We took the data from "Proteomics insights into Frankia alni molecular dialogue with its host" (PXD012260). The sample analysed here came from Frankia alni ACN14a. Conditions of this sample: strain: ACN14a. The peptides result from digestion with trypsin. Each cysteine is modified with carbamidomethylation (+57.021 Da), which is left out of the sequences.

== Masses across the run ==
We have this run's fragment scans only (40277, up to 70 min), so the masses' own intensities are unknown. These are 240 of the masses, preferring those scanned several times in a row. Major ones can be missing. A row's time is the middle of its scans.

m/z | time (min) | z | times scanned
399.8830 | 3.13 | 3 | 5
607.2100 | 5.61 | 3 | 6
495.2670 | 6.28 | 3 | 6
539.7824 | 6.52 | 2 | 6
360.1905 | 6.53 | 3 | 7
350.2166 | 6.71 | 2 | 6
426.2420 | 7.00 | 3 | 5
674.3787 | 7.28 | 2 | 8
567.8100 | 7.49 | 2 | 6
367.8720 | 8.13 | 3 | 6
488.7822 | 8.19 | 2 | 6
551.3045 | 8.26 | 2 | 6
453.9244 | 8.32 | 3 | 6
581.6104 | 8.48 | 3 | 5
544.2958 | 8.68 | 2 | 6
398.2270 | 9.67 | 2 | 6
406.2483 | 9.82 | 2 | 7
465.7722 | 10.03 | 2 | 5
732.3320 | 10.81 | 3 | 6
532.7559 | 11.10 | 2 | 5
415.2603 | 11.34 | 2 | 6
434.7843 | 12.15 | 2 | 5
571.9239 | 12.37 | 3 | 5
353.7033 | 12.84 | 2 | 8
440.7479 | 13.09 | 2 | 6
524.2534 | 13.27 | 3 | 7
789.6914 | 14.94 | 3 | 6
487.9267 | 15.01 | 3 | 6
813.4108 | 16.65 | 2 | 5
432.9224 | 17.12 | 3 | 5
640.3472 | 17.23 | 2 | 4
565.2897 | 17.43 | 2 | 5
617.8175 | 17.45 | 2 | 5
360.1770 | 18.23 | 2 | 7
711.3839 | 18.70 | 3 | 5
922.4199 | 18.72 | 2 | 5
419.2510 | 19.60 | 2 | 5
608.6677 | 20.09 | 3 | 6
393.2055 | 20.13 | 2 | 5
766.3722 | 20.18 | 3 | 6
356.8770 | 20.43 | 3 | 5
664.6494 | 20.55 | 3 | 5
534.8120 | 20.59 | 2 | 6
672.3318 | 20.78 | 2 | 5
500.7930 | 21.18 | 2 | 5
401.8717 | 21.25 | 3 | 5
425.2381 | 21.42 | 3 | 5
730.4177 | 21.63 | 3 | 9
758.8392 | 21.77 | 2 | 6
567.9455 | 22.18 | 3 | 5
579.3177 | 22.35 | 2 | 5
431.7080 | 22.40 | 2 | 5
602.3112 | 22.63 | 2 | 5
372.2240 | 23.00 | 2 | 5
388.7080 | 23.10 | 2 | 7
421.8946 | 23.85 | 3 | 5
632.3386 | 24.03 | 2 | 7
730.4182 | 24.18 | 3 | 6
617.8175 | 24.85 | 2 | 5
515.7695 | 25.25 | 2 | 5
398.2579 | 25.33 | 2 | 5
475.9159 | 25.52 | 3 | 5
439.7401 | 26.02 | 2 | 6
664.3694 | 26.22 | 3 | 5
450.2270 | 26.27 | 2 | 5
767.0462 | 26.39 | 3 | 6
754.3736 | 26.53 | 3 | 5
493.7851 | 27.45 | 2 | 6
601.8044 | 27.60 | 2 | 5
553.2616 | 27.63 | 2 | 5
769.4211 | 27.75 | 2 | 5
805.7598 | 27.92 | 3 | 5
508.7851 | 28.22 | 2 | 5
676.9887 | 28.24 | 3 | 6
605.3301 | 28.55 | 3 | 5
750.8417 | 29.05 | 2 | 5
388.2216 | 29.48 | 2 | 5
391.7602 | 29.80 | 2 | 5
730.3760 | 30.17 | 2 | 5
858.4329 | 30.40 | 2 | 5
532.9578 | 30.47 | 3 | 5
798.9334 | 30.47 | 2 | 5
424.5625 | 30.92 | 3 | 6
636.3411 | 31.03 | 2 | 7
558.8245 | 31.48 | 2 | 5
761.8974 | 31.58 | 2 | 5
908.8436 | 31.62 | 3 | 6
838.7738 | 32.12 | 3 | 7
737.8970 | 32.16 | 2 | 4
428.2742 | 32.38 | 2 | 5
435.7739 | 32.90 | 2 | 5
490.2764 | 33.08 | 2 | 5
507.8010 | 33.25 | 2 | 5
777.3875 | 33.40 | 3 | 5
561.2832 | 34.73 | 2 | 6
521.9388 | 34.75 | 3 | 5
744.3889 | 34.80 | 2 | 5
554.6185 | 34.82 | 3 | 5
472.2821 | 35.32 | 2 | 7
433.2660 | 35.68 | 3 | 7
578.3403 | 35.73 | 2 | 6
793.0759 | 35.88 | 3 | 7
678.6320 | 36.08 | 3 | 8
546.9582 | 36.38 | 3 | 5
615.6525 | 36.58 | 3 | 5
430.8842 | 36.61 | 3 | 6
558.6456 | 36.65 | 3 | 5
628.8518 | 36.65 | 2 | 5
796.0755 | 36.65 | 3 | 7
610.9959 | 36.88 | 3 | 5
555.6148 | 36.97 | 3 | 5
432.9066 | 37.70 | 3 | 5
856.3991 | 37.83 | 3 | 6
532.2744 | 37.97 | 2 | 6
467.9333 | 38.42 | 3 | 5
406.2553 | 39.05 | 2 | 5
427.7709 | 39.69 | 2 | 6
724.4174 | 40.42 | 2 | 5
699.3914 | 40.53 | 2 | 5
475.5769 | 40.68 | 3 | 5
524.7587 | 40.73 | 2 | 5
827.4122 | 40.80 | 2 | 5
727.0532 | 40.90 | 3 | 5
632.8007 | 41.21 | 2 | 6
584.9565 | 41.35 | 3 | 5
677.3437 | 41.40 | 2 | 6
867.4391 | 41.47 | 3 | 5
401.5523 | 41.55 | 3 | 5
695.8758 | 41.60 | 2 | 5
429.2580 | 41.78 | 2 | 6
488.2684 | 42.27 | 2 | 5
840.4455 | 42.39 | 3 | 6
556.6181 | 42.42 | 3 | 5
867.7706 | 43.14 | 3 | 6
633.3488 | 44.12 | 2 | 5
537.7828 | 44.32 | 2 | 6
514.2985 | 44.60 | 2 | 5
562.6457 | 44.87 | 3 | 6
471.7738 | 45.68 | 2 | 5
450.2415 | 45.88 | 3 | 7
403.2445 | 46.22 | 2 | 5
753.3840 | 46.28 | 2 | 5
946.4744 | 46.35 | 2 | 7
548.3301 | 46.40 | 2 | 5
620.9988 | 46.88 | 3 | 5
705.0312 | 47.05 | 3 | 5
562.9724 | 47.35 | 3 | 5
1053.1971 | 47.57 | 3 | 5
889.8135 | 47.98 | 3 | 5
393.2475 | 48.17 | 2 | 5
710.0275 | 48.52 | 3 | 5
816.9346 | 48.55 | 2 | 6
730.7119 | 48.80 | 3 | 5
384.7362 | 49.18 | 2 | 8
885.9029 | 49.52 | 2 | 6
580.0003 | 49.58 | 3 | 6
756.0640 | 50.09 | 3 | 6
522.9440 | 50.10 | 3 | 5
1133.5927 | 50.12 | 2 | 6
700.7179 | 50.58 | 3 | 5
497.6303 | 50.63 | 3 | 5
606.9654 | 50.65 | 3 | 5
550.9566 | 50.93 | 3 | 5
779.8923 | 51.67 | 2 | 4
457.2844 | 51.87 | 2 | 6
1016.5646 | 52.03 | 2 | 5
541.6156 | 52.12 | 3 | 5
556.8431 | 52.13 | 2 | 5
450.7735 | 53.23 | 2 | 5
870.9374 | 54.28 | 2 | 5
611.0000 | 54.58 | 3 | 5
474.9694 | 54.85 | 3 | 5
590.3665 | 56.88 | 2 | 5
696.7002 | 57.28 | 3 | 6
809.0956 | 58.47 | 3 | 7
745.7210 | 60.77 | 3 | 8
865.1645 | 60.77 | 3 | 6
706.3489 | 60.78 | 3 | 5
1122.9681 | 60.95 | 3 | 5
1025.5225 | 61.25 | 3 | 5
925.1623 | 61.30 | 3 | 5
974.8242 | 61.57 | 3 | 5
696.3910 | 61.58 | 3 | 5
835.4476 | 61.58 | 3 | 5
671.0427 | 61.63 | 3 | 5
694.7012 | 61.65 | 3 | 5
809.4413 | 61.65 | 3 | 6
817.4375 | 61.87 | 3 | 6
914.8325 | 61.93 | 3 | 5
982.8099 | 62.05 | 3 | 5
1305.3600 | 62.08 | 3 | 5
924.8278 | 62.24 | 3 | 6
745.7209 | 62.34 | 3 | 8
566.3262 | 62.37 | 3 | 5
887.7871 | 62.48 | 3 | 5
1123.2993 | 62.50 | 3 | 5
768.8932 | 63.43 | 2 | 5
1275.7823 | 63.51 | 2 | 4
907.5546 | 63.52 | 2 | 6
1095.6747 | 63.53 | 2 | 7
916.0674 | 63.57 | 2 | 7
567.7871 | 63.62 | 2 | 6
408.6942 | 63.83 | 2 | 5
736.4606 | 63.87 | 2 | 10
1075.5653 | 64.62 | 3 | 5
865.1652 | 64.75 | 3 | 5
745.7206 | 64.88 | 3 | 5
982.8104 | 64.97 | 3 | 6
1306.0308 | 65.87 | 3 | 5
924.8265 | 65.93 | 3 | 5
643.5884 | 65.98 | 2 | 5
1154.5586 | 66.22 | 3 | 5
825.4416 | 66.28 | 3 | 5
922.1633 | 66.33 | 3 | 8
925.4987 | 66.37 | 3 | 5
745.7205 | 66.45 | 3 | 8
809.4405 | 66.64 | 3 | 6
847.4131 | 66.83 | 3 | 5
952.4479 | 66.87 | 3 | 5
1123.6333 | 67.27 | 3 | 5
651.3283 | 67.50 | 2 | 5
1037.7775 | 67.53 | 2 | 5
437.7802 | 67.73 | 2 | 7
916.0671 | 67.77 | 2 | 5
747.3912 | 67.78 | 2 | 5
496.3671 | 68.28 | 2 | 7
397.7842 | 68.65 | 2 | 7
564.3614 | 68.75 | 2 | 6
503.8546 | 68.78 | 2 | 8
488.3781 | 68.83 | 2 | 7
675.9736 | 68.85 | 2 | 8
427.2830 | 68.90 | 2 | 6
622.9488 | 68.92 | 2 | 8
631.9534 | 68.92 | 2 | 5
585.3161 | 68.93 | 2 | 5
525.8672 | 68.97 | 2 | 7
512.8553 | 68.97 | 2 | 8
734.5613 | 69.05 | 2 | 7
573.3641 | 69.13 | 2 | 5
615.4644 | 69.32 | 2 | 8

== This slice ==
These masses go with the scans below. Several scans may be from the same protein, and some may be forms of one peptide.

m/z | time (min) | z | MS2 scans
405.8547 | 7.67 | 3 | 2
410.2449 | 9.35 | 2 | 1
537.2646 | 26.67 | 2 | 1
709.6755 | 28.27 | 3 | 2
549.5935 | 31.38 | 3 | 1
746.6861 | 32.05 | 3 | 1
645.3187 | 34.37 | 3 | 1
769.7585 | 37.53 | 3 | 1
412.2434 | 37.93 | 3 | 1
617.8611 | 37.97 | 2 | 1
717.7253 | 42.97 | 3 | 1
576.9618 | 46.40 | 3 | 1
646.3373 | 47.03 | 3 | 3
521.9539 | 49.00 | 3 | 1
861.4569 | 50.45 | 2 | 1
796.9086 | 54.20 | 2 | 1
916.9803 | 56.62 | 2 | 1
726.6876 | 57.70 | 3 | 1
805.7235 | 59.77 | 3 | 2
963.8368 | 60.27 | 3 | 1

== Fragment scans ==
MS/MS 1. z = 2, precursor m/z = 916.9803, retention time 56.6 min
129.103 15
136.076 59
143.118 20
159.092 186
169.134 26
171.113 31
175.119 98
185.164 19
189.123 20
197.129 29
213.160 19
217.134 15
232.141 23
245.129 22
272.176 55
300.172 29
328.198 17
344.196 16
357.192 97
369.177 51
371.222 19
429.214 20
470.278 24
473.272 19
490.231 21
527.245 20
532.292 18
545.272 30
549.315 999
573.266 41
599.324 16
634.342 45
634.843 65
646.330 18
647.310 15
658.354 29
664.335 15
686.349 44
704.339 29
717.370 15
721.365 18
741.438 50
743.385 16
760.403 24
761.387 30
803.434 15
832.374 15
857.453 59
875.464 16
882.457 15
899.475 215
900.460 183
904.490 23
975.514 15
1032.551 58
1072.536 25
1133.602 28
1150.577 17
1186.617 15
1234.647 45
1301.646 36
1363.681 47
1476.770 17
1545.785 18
Fragment annotation: 189.123: y2 +LG; 803.434: y7; 904.490: y8 +T; 975.514: y9 +A; 1032.551: y10 +G; 1133.602: y11 +T; 1234.647: y12 +T; 1363.681: y13 +E; 1476.770: y14 +I; 171.113: b2 +AV; 357.192: b3 +W; 470.278: b4 +I; 599.324: b5 +E; 1186.617: b11; 1301.646: b12 +D; 1545.785: b14 +PF; 143.118: a2; 344.196: internal PFV; 429.214: internal WIE; 159.092: W immonium
Proposed peptide: AVWIETTGATRDPFVLG (prob. 99%)

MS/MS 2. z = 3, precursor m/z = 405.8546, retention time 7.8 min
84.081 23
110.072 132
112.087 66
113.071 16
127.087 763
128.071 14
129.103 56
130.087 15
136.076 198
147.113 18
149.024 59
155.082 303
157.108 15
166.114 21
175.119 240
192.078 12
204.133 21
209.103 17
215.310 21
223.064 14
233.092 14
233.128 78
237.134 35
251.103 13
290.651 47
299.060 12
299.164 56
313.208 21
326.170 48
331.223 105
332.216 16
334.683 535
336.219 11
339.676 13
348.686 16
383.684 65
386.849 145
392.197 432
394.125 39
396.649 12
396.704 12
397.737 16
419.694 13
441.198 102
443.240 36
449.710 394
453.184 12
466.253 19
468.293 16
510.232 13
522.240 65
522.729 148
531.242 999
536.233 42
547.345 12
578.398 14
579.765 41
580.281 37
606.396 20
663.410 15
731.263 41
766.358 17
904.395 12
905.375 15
Fragment annotation: 175.119: y1 +R; 331.223: y2 +R; 166.114: y2++; 299.164: y4++ +HE; 334.683: y5++ +A; 392.197: y6++ +D; 449.710: y7++ +D; 531.242: y8++ +Y; 579.765: y9++ +P; 386.849: y9+++; 155.082: b2 +GP; 157.108: y1-H2O; 313.208: y2-H2O; 443.240: y3-NH3; 290.651: y4-NH3++; 326.170: y5-NH3++; 766.358: y6-NH3; 383.684: y6-NH3++; 441.198: y7-NH3++; 522.240: y8-H2O++; 522.729: y8-NH3++; 127.087: a2; 209.103: internal AH; 394.125: internal YDD; 110.072: H immonium; 112.087: R-NH3 immonium; 136.076: Y immonium
Proposed peptide: GPYDDAHERR (prob. 99%)

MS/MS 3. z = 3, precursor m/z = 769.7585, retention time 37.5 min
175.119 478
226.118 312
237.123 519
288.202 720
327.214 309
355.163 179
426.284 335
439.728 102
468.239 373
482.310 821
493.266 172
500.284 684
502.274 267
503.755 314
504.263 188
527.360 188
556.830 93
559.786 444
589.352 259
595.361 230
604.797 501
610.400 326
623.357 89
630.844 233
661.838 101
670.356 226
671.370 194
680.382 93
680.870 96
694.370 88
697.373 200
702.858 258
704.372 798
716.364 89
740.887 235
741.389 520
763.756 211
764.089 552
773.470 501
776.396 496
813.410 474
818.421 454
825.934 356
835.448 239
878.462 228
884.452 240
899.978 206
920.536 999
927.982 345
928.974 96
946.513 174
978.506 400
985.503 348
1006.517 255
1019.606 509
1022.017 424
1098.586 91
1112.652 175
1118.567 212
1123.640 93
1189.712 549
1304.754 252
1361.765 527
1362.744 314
Fragment annotation: 175.119: y1 +R; 482.310: y4 +PLP; 610.400: y5 +K; 773.470: y6 +Y; 920.536: y7 +F; 1019.606: y8 +V; 1189.712: y10 +GL; 595.361: y10++; 1304.754: y11 +N(deam); 1361.765: y12 +G; 327.214: b3 +RAV; 426.284: b4 +V; 589.352: b5 +Y; 704.372: b6 +D; 818.421: b7 +N; 946.513: b8 +K; 502.274: b9++ +G; 1118.567: b10 +N(deam); 559.786: b10++; 694.370: b13++ +GLV; 493.266: b9-H2O++; 763.756: prec-H2O+++; 764.089: prec-NH3+++
Proposed peptide: RAVVYDNKGN(deam)GLVFYKPLPR (prob. 99%)

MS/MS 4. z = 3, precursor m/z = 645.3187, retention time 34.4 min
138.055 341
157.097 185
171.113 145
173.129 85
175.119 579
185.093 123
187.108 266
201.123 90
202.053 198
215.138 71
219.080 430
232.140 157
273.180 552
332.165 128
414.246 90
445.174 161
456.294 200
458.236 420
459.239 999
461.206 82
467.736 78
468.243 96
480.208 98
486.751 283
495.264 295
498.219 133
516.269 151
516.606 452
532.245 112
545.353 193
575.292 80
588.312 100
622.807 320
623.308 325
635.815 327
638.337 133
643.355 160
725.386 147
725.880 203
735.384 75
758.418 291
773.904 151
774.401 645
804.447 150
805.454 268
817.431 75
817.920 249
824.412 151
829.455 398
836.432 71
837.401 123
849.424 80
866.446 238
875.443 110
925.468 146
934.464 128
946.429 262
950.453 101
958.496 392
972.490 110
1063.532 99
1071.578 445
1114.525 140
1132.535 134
Fragment annotation: nothing assigned
Proposed peptide: not identified

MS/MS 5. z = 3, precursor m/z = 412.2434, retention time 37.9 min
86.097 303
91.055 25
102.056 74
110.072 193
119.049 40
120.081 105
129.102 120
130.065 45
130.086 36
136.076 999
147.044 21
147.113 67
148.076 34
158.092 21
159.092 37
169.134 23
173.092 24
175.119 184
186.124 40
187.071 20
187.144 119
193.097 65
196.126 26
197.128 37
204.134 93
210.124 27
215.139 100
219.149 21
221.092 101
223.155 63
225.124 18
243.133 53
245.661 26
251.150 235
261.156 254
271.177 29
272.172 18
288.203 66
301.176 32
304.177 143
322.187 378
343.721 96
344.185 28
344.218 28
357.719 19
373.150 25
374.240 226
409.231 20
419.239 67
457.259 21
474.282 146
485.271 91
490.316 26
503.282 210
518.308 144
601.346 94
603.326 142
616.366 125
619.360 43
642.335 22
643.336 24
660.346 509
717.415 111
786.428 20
Fragment annotation: 147.113: y1 +K; 204.134: y2 +G; 261.156: y3 +G; 374.240: y4 +L; 503.282: y5 +E; 616.366: y6 +L; 717.415: y7 +T; 251.150: b2 +HL; 322.187: b3 +A; 419.239: b4 +P; 210.124: b4++; 518.308: b5 +V; 619.360: b6 +T; 129.102: y1-H2O; 130.086: y1-NH3; 186.124: y2-H2O; 485.271: y5-H2O; 304.177: b3-H2O; 601.346: b6-H2O; 301.176: b6-H2O++; 357.719: b7-H2O++; 223.155: a2; 490.316: a5; 169.134: internal PV-CO; 187.144: internal TL-CO; 197.128: internal PV; 215.139: internal TL; 225.124: internal LE-H2O; 243.133: internal LE; 86.097: L/I immonium; 102.056: E immonium; 110.072: H immonium
Proposed peptide: HLAPVTLELGGK (prob. 99%)

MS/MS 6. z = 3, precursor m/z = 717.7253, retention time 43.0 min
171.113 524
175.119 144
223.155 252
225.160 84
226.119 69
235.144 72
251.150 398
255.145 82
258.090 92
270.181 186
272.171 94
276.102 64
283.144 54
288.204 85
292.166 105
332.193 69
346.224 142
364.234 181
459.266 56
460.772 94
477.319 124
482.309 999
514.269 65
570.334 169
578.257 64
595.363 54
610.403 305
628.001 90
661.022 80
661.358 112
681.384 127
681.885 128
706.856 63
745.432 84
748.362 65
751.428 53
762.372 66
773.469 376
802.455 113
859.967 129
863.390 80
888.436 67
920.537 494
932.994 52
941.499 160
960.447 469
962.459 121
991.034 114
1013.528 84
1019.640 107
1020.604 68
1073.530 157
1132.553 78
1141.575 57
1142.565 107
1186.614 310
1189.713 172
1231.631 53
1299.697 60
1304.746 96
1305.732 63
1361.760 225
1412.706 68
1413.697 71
Against scan 3, this peptide measures about 156.10 Da lighter. Shared peaks include scan 3's y4, y5, y6, y7, y10, y10++, y11 and y12. Shifted by that mass: that scan's b3 to 171.113 (b2 here), b4 to 270.181 (b3 here), b10 to 962.459 (b9 here).
Fragment annotation: 175.119: y1 +R; 272.171: y2 +P; 482.309: y4 +PL; 610.403: y5 +K; 773.469: y6 +Y; 920.537: y7 +F; 460.772: y7++; 1189.713: y10 +GLV; 595.363: y10++; 1304.746: y11 +N(deam); 1361.760: y12 +G; 681.384: y12++; 745.432: y13++ +K; 802.455: y14++ +N; 859.967: y15++ +D; 941.499: y16++ +Y; 628.001: y16+++; 991.034: y17++ +V; 661.022: y17+++; 171.113: b2 +AV; 270.181: b3 +V; 962.459: b9; 1231.631: b12 +GLV; 255.145: y2-NH3; 292.166: internal YK; 661.358: y17+++ M+1; 681.885: y12++ M+1
Proposed peptide: AVVYDNKGN(deam)GLVFYKPLPR (prob. 99%)

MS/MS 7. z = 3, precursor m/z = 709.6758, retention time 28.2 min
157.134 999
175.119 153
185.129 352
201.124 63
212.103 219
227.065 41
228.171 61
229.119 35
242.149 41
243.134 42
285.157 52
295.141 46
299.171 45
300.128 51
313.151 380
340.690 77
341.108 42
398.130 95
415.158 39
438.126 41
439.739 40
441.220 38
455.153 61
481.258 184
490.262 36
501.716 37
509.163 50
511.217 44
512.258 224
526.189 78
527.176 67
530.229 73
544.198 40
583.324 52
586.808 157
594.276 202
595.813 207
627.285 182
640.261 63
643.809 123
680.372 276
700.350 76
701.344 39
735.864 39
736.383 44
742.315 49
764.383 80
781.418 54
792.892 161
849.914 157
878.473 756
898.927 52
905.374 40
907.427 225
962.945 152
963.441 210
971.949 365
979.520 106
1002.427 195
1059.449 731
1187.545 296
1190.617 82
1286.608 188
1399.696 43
Fragment annotation: 175.119: y1 +R; 441.220: y3 +HE; 512.258: y4 +A; 627.285: y5 +D; 742.315: y6 +D; 905.374: y7 +Y; 1002.427: y8 +P; 501.716: y8++; 1059.449: y9 +G; 530.229: y9++; 1187.545: y10 +K; 594.276: y10++; 1286.608: y11 +V; 643.809: y11++; 1399.696: y12 +I; 700.350: y12++; 735.864: y13++ +A; 764.383: y14++ +G; 792.892: y15++ +G; 849.914: y16++ +N; 907.427: y17++ +D; 971.949: y18++ +E; 185.129: b2 +AI; 962.945: y18-H2O++; 963.441: y18-NH3++; 640.261: b7-NH3; 157.134: a2; 228.171: internal VK; 242.149: internal GAI; 243.134: internal IE; 299.171: internal GGAI; 300.128: internal NGGA
Proposed peptide: AIEDNGGAIVKGPYDDAHER (prob. 99%)
Further peaks fit a co-eluting peptide: VEPNTPTPPPVDR, 2+, precursor 709.87. Ions: 229.119: b2; 583.324: y5; 680.372: y6; 781.418: y7; 878.473: y8; 979.520: y9; 1190.617: y11

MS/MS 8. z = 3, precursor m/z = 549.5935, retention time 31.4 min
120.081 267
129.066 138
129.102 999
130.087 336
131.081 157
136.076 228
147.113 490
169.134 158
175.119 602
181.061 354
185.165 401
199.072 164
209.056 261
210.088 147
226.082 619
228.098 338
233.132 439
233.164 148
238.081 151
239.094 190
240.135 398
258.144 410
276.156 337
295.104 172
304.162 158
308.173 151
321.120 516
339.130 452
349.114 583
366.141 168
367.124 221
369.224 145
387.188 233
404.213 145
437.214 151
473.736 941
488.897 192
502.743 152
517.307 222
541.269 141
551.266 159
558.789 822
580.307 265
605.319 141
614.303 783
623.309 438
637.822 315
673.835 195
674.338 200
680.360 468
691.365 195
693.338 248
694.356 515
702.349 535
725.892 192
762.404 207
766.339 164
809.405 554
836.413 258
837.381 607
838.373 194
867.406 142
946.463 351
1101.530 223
Fragment annotation: 147.113: y1 +K; 276.156: y2 +E; 404.213: y3 +Q; 680.360: y5 +YL; 809.405: y6 +E; 946.463: y7 +H; 473.736: y7++; 558.789: y9++ +GL; 623.309: y10++ +E; 673.835: y11++ +T; 702.349: y12++ +G; 838.373: b8; 129.102: y1-H2O; 130.087: y1-NH3; 258.144: y2-H2O; 387.188: y3-NH3; 614.303: y10-H2O++; 693.338: y12-H2O++; 226.082: b2-H2O; 308.173: internal GLH; 437.214: internal EGLH; 136.076: Y immonium; 674.338: y11++ M+1
Proposed peptide: ENGTEGLHEYLQEK (prob. 99%)

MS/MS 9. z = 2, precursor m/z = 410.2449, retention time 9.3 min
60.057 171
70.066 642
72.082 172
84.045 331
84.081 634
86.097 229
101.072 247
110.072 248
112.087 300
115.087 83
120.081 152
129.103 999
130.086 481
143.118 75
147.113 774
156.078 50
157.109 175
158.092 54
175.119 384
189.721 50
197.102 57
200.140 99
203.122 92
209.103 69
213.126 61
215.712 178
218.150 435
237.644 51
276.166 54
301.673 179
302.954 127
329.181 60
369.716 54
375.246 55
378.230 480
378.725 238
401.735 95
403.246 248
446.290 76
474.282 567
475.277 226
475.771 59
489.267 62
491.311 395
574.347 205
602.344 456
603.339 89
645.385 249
Fragment annotation: 147.113: y1 +K; 218.150: y2 +A; 403.246: b3 +RFV; 474.282: b4 +A; 237.644: b4++; 602.344: b5 +Q; 301.673: b5++; 129.103: y1-H2O; 130.086: y1-NH3; 200.140: y2-H2O; 329.181: y3-NH3; 375.246: a3; 446.290: a4; 574.347: a5; 401.735: prec-NH3++; 72.082: V immonium; 84.045: Q-NH3 immonium; 84.081: K-NH3 immonium; 101.072: Q immonium; 112.087: R-NH3 immonium; 120.081: F immonium
Proposed peptide: RFVAQAK (prob. 95%)

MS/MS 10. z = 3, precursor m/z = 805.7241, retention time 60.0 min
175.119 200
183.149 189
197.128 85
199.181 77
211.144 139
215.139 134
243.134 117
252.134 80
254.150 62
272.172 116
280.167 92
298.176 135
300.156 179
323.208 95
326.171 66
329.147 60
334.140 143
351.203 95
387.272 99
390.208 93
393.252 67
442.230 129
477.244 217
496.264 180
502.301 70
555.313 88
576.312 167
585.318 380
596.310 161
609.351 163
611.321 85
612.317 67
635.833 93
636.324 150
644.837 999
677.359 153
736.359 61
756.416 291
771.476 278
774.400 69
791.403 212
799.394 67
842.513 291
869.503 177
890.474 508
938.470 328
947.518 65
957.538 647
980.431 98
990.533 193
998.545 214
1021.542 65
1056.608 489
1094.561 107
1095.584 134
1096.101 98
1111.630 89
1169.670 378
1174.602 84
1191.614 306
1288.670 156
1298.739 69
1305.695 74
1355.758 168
Fragment annotation: 175.119: y1 +R; 390.208: y4 +GAS; 477.244: y5 +S; 576.312: y6 +V; 677.359: y7 +T; 791.403: y8 +N; 938.470: y9 +F; 1094.561: y11 +GV; 1191.614: y12 +P; 596.310: y12++; 1288.670: y13 +P; 644.837: y13++; 334.140: b3 +FAD; 980.431: b9; 635.833: y13-H2O++; 636.324: y13-NH3++; 252.134: internal PPG; 254.150: internal PGV; 300.156: internal ADL; 351.203: internal PPGV; 612.317: internal PPGVFN
Proposed peptide: FADLFEEAGFPPGVFNTVSGASR (prob. 99%)

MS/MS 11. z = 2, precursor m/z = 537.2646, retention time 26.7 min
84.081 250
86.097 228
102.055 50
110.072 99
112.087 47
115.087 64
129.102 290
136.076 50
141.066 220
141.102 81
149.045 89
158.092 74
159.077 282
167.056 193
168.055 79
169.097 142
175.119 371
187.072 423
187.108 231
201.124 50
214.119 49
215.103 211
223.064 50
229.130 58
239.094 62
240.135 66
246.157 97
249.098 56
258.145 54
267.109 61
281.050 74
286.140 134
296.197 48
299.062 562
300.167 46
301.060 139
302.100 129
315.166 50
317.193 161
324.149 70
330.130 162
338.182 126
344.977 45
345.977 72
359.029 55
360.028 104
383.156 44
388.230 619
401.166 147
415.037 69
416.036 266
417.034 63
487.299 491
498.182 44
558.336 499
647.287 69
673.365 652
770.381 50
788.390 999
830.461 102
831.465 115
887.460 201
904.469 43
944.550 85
Fragment annotation: 175.119: y1 +R; 246.157: y2 +A; 317.193: y3 +A; 388.230: y4 +A; 487.299: y5 +V; 558.336: y6 +A; 673.365: y7 +D; 788.390: y8 +D; 887.460: y9 +V; 187.072: b2 +AD; 286.140: b3 +V; 401.166: b4 +D; 158.092: y1-NH3; 229.130: y2-NH3; 300.167: y3-NH3; 770.381: y8-H2O; 383.156: b4-H2O; 498.182: b5-H2O; 159.077: a2; 258.145: a3; 187.108: internal DV-CO; 214.119: internal AAA; 215.103: internal DV; 302.100: internal DDA; 330.130: internal DVD; 112.087: R-NH3 immonium
Proposed peptide: ADVDDAVAAAR (prob. 99%)

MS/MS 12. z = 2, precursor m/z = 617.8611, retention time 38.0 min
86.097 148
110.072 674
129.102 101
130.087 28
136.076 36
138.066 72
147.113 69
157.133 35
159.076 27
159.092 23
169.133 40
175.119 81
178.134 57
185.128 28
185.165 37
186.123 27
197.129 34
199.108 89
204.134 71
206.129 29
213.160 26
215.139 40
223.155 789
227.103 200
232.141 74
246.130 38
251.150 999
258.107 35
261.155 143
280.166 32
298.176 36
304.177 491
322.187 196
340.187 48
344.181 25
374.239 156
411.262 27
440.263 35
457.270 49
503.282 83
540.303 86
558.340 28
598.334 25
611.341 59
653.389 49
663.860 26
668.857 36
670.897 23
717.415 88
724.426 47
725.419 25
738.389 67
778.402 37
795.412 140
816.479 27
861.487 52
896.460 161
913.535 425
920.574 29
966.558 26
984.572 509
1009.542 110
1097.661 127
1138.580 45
Same neutral mass as scan 5, at another charge and at about the same time. The peaks in common include scan 5's b2, b3, y1, y2, y3, y4, y5 and y7.
Fragment annotation: 147.113: y1 +K; 204.134: y2 +G; 261.155: y3 +G; 374.239: y4 +L; 503.282: y5 +E; 717.415: y7 +TL; 816.479: y8 +V; 913.535: y9 +P; 457.270: y9++; 984.572: y10 +A; 1097.661: y11 +L; 251.150: b2 +HL; 322.187: b3 +A; 861.487: b8; 129.102: y1-H2O; 130.087: y1-NH3; 186.123: y2-H2O; 966.558: y10-H2O; 304.177: b3-H2O; 223.155: a2; 157.133: internal LA-CO; 169.133: internal PV-CO; 185.128: internal LA; 197.129: internal PV; 215.139: internal TL; 280.166: internal PVT-H2O; 298.176: internal PVT; 344.181: internal TLE; 411.262: internal PVTL; 540.303: internal PVTLE; 653.389: internal PVTLEL; 86.097: L/I immonium; 110.072: H immonium
Proposed peptide: HLAPVTLELGGK (prob. 99%)

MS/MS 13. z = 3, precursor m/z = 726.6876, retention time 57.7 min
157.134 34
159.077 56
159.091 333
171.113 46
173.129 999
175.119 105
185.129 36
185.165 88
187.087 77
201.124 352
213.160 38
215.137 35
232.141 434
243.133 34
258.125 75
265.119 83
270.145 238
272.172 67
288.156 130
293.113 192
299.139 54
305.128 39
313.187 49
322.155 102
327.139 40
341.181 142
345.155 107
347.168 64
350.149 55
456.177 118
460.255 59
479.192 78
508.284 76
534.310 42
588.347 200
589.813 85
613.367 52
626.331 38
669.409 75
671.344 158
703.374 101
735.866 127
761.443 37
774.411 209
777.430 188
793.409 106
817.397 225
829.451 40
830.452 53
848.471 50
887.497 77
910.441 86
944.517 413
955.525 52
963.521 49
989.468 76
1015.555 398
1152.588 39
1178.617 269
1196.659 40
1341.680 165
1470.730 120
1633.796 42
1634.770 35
Fragment annotation: 175.119: y1 +R; 232.141: y2 +G; 347.168: y3 +D; 460.255: y4 +I; 588.347: y5 +K; 703.374: y6 +D; 774.411: y7 +A; 887.497: y8 +L; 944.517: y9 +G; 1015.555: y10 +A; 508.284: y10++; 1178.617: y11 +Y; 589.813: y11++; 1341.680: y12 +Y; 671.344: y12++; 1470.730: y13 +E; 735.866: y13++; 1633.796: y14 +Y; 817.397: y14++; 910.441: y15++ +W; 989.468: y17++ +SA; 201.124: b2 +SL; 288.156: b3 +S; 270.145: b3-H2O; 341.181: b4-H2O; 173.129: a2; 157.134: internal LA-CO; 159.077: internal SA; 171.113: internal GL; 185.129: internal LA; 258.125: internal AW; 265.119: internal YE-CO; 293.113: internal YE; 313.187: internal AGLA; 322.155: internal WY-CO; 345.155: internal SAW; 350.149: internal WY; 456.177: internal YEY; 479.192: internal WYE; 159.091: W immonium
Proposed peptide: SLSAWYEYYAGLADKIDGR (prob. 99%)

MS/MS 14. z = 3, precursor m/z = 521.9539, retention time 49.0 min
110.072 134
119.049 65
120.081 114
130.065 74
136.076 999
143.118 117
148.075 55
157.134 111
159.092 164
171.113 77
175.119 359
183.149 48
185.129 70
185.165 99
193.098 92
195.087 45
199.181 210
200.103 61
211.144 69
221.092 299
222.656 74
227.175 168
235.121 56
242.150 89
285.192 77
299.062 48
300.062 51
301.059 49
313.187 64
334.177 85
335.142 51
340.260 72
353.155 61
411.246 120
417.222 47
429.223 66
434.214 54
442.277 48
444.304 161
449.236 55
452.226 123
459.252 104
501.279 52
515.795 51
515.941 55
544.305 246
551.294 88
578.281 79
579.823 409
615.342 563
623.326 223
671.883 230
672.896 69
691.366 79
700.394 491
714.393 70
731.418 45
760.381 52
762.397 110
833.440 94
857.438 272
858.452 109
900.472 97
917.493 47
Fragment annotation: 175.119: y1 +R; 444.304: y3 +IR; 222.656: y3++; 731.418: y6 +TAD; 917.493: y7 +W; 459.252: y7++; 515.795: y8++ +I; 544.305: y9++ +G; 579.823: y10++ +A; 615.342: y11++ +A; 671.883: y12++ +L; 700.394: y13++ +G; 221.092: b2 +YG; 334.177: b3 +L; 714.393: y6-NH3; 900.472: y7-NH3; 193.098: a2; 515.941: prec-NH3+++; 143.118: internal GL-CO; 157.134: internal LA-CO; 171.113: internal GL; 185.129: internal LA; 200.103: internal AAG; 242.150: internal GLA; 313.187: internal GLAA; 136.076: Y immonium; 159.092: W immonium
Proposed peptide: YGLAAGIWTADIRR at M+1 (prob. 99%)

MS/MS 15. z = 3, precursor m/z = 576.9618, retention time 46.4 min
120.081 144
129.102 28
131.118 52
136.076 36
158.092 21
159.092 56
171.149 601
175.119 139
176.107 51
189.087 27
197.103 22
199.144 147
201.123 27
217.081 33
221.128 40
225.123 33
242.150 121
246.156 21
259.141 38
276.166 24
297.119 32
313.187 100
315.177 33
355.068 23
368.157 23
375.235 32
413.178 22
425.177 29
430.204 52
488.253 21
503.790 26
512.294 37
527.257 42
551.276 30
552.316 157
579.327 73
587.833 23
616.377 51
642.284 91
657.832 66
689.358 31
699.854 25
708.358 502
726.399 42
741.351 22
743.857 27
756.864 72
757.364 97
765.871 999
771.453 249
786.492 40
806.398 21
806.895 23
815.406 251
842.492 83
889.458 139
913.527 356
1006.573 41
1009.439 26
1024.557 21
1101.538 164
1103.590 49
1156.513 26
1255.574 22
Fragment annotation: 175.119: y1 +R; 276.166: y2 +T; 375.235: y3 +V; 579.327: y5 +GF; 726.399: y6 +F; 889.458: y7 +Y; 1101.538: y9 +PD; 551.276: y9++; 657.832: y11++ +GR; 708.358: y12++ +T; 765.871: y13++ +D; 815.406: y14++ +V; 199.144: b2 +VV; 158.092: y1-NH3; 259.141: y2-NH3; 756.864: y13-H2O++; 757.364: y13-NH3++; 806.398: y14-H2O++; 806.895: y14-NH3++; 171.149: a2; 189.087: internal DT-CO; 201.123: internal VT; 217.081: internal DT; 315.177: internal TGR; 430.204: internal DTGR; 120.081: F immonium; 136.076: Y immonium
Proposed peptide: VVDTGRPDYFGFVTR (prob. 99%)
Further peaks fit a co-eluting peptide: IQAAPVLWTR, 2+, precursor 577.84. Ions: 242.150: b2; 313.187: b3; 771.453: y6; 842.492: y7; 913.527: y8

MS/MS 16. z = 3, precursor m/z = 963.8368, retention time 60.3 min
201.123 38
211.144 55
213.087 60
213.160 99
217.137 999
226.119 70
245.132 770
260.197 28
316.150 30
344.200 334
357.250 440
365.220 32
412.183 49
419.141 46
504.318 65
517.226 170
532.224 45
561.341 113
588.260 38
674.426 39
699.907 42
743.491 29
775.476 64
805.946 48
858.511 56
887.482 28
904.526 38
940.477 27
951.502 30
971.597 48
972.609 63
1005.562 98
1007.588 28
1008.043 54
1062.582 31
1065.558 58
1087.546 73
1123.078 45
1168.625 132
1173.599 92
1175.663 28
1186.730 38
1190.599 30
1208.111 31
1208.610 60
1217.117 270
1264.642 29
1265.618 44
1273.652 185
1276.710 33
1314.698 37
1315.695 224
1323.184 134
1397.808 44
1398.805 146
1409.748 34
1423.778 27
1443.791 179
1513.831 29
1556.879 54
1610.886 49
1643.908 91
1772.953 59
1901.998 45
Fragment annotation: 260.197: y2 +LK; 357.250: y3 +P; 504.318: y4 +F; 561.341: y5 +G; 674.426: y6 +L; 775.476: y7 +T; 904.526: y8 +E; 1005.562: y9 +T; 1168.625: y10 +Y; 1315.695: y11 +F; 1443.791: y12 +K; 1556.879: y13 +I; 1643.908: y14 +S; 1772.953: y15 +E; 1901.998: y16 +E; 951.502: y16++; 1008.043: y17++ +L; 1065.558: y18++ +D; 1123.078: y19++ +D; 1173.599: y20++ +T; 1217.117: y21++ +S; 1273.652: y22++ +L; 1323.184: y23++ +V; 245.132: b2 +MI; 344.200: b3 +V; 887.482: y8-NH3; 1208.111: y21-H2O++; 1208.610: y21-NH3++; 1264.642: y22-H2O++; 217.137: a2; 201.123: internal LS; 211.144: internal PL; 213.160: internal IV; 419.141: internal STDD
Proposed peptide: MIVLSTDDLEESIKFYTETLGFPLK (prob. 99%)

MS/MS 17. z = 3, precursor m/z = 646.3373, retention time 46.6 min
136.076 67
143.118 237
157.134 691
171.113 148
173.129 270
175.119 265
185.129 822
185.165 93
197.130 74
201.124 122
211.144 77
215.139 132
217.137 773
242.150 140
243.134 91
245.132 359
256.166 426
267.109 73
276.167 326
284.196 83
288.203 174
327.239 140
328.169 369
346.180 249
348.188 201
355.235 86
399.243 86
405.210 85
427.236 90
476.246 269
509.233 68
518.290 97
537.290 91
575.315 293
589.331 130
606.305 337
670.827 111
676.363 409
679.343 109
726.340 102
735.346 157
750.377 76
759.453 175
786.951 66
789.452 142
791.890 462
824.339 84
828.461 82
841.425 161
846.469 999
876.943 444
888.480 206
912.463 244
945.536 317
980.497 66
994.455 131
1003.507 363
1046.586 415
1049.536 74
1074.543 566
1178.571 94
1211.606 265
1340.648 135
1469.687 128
Fragment annotation: 175.119: y1 +R; 276.167: y2 +T; 405.210: y3 +E; 476.246: y4 +A; 589.331: y5 +L; 888.480: y8 +ELG; 1003.507: y9 +D; 1074.543: y10 +A; 1211.606: y11 +H; 606.305: y11++; 1340.648: y12 +E; 670.827: y12++; 1469.687: y13 +E; 735.346: y13++; 791.890: y14++ +I; 841.425: y15++ +V; 876.943: y16++ +A; 912.463: y17++ +A; 185.129: b2 +LA; 256.166: b3 +A; 355.235: b4 +V; 1049.536: b10; 1178.571: b11 +E; 726.340: y13-H2O++; 157.134: a2; 327.239: a4; 143.118: internal AV-CO; 171.113: internal AV; 215.139: internal IE-CO; 242.150: internal AAV; 243.134: internal IE; 267.109: internal EH; 284.196: internal AVI; 509.233: internal IEEH
Proposed peptide: LAAVIEEHADELGLAETR (prob. 99%)

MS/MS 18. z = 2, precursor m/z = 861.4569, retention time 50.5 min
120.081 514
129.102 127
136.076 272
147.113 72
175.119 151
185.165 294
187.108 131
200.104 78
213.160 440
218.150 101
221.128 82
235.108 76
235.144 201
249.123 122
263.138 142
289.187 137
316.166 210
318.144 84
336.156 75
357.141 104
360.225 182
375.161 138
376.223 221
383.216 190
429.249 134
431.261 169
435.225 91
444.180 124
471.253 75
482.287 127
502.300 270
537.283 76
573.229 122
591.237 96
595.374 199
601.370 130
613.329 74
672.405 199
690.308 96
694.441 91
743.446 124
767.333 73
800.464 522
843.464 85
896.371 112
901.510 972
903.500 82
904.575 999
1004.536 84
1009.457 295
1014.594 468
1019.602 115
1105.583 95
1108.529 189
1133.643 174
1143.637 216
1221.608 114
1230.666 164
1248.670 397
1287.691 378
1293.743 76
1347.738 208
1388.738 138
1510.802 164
Fragment annotation: 147.113: y1 +K; 218.150: y2 +A; 289.187: y3 +A; 360.225: y4 +A; 431.261: y5 +A; 502.300: y6 +A; 601.370: y7 +V; 672.405: y8 +A; 743.446: y9 +A; 800.464: y10 +G; 901.510: y11 +T; 1014.594: y12 +I; 1143.637: y13 +E; 1230.666: y14 +S; 1287.691: y15 +G; 1388.738: y16 +T; 187.108: b2 +VS; 435.225: b4 +FT; 129.102: y1-H2O; 316.166: b3-H2O; 690.308: b7-H2O; 200.104: internal GAA; 221.128: internal FT-CO; 235.108: internal SF; 249.123: internal FT; 318.144: internal SFT-H2O; 336.156: internal SFT; 120.081: F immonium
Proposed peptide: VSFTGSEITGAAVAAAAAK (prob. 99%)

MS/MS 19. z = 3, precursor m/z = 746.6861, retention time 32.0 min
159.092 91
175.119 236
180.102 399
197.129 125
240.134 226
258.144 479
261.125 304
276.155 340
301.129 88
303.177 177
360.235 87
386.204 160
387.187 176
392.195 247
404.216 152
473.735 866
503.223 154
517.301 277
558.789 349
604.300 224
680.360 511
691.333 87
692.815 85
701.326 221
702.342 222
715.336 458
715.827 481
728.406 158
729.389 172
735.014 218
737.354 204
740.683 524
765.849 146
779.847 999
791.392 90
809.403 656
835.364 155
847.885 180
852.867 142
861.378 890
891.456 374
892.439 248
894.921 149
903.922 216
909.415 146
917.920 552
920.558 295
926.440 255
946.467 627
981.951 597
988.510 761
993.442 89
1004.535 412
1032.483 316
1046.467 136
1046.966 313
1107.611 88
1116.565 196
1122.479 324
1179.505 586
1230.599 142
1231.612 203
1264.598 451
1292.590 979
Against scan 8, this peptide measures about 591.28 Da heavier. Recurring here: that scan's y2, y3, y5, y6, y7, y7++, y9++ and y12++.
Fragment annotation: 276.155: y2 +EK; 404.216: y3 +Q; 517.301: y4 +L; 680.360: y5 +Y; 809.403: y6 +E; 946.467: y7 +H; 473.735: y7++; 1116.565: y9 +GL; 558.789: y9++; 702.342: y12++ +GTE; 1032.483: y18++; 835.364: b8; 993.442: b10 +GT; 1122.479: b11 +E; 1179.505: b12 +G; 1292.590: b13 +L; 715.336: b14++ +H; 779.847: b15++ +E; 861.378: b16++ +Y; 917.920: b17++ +L; 981.951: b18++ +Q; 1046.467: b19++ +E; 258.144: y2-H2O; 386.204: y3-H2O; 387.187: y3-NH3; 791.392: y6-H2O; 852.867: b16-NH3++; 909.415: b17-NH3++; 1264.598: a13; 740.683: prec-H2O+++; 1046.966: b19++ M+1
Proposed peptide: SSGFGRENGTEGLHEYLQEK (prob. 99%)
Further peaks fit a co-eluting peptide: TDNGVLSLTDDKGR, 2+, precursor 745.88. Ions: 175.119: y1; 360.235: y3; 691.333: y6; 891.456: y8; 1004.535: y9

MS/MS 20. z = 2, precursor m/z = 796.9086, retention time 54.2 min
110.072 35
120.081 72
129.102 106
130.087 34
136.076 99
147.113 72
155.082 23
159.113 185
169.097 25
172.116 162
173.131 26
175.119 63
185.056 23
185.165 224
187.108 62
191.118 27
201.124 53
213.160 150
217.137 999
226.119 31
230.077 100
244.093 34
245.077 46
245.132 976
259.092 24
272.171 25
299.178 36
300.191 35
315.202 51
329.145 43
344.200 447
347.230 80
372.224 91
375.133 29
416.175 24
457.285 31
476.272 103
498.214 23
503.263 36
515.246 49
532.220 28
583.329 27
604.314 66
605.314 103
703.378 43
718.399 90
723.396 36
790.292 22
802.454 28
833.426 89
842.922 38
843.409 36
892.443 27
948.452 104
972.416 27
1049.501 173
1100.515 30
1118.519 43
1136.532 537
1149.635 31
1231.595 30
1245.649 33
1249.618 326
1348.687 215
Against scan 16, the neutral mass is about 1296.69 Da lighter. Shared peaks include scan 16's b2 and b3. Shifted by that mass: that scan's y14 to 347.230 (y3 here), y15 to 476.272 (y4 here), y16 to 605.314 (y5 here).
Fragment annotation: 147.113: y1 +K; 347.230: y3 +SI; 476.272: y4 +E; 605.314: y5 +E; 718.399: y6 +L; 833.426: y7 +D; 948.452: y8 +D; 1049.501: y9 +T; 1136.532: y10 +S; 1249.618: y11 +L; 1348.687: y12 +V; 245.132: b2 +MI; 344.200: b3 +V; 457.285: b4 +L; 129.102: y1-H2O; 130.087: y1-NH3; 1118.519: y10-H2O; 1231.595: y11-H2O; 217.137: a2; 185.165: internal IV-CO; 201.124: internal LS; 213.160: internal IV; 259.092: internal EE; 300.191: internal VLS
Proposed peptide: MIVLSTDDLEESIK (prob. 99%)

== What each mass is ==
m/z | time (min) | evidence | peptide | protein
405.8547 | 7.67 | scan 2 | GPYDDAHERR | VOC domain-containing protein (Q0RI50)
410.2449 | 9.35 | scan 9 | RFVAQAK | Aldehyde dehydrogenase (Q0RKA3)
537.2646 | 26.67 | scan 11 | ADVDDAVAAAR | Aldehyde dehydrogenase (Q0RKA3)
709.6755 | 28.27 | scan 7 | AIEDNGGAIVKGPYDDAHER | VOC domain-containing protein (Q0RI50)
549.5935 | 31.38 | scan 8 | ENGTEGLHEYLQEK | Aldehyde dehydrogenase (Q0RKA3)
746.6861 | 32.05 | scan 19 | SSGFGRENGTEGLHEYLQEK | Aldehyde dehydrogenase (Q0RKA3)
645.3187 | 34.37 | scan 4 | unassigned | -
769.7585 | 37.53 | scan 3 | RAVVYDNKGN(deam)GLVFYKPLPR | VOC domain-containing protein (Q0RI50)
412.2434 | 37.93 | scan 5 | HLAPVTLELGGK | Aldehyde dehydrogenase (Q0RKA3)
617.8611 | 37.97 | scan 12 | HLAPVTLELGGK | Aldehyde dehydrogenase (Q0RKA3)
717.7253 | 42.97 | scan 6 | AVVYDNKGN(deam)GLVFYKPLPR | VOC domain-containing protein (Q0RI50)
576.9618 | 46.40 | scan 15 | VVDTGRPDYFGFVTR | Aldehyde dehydrogenase (Q0RKA3)
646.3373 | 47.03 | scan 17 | LAAVIEEHADELGLAETR | Aldehyde dehydrogenase (Q0RKA3)
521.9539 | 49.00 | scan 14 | YGLAAGIWTADIRR at M+1 | Aldehyde dehydrogenase (Q0RKA3)
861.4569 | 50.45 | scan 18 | VSFTGSEITGAAVAAAAAK | Aldehyde dehydrogenase (Q0RKA3)
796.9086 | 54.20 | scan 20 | MIVLSTDDLEESIK | VOC domain-containing protein (Q0RI50)
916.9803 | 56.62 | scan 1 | AVWIETTGATRDPFVLG | Aldehyde dehydrogenase (Q0RKA3)
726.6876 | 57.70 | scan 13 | SLSAWYEYYAGLADKIDGR | Aldehyde dehydrogenase (Q0RKA3)
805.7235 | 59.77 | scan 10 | FADLFEEAGFPPGVFNTVSGASR | Aldehyde dehydrogenase (Q0RKA3)
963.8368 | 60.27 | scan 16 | MIVLSTDDLEESIKFYTETLGFPLK | VOC domain-containing protein (Q0RI50)

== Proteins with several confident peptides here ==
- Scans 1, 5, 8, 9, 10, 11, 12, 13, 14, 15, 17, 18 and 19: 12 peptides of Aldehyde dehydrogenase (FRAAL3411, Q0RKA3). These scans cover residues 40-50, 73-90, 105-138, 186-208, 223-253, 336-342, 406-419 and 451-487 of its 487 residues.
- Scans 2, 3, 6, 7, 16 and 20: 6 peptides of VOC domain-containing protein (FRAAL4180, Q0RI50). These scans cover residues 21-45 and 91-130 of its 130 residues.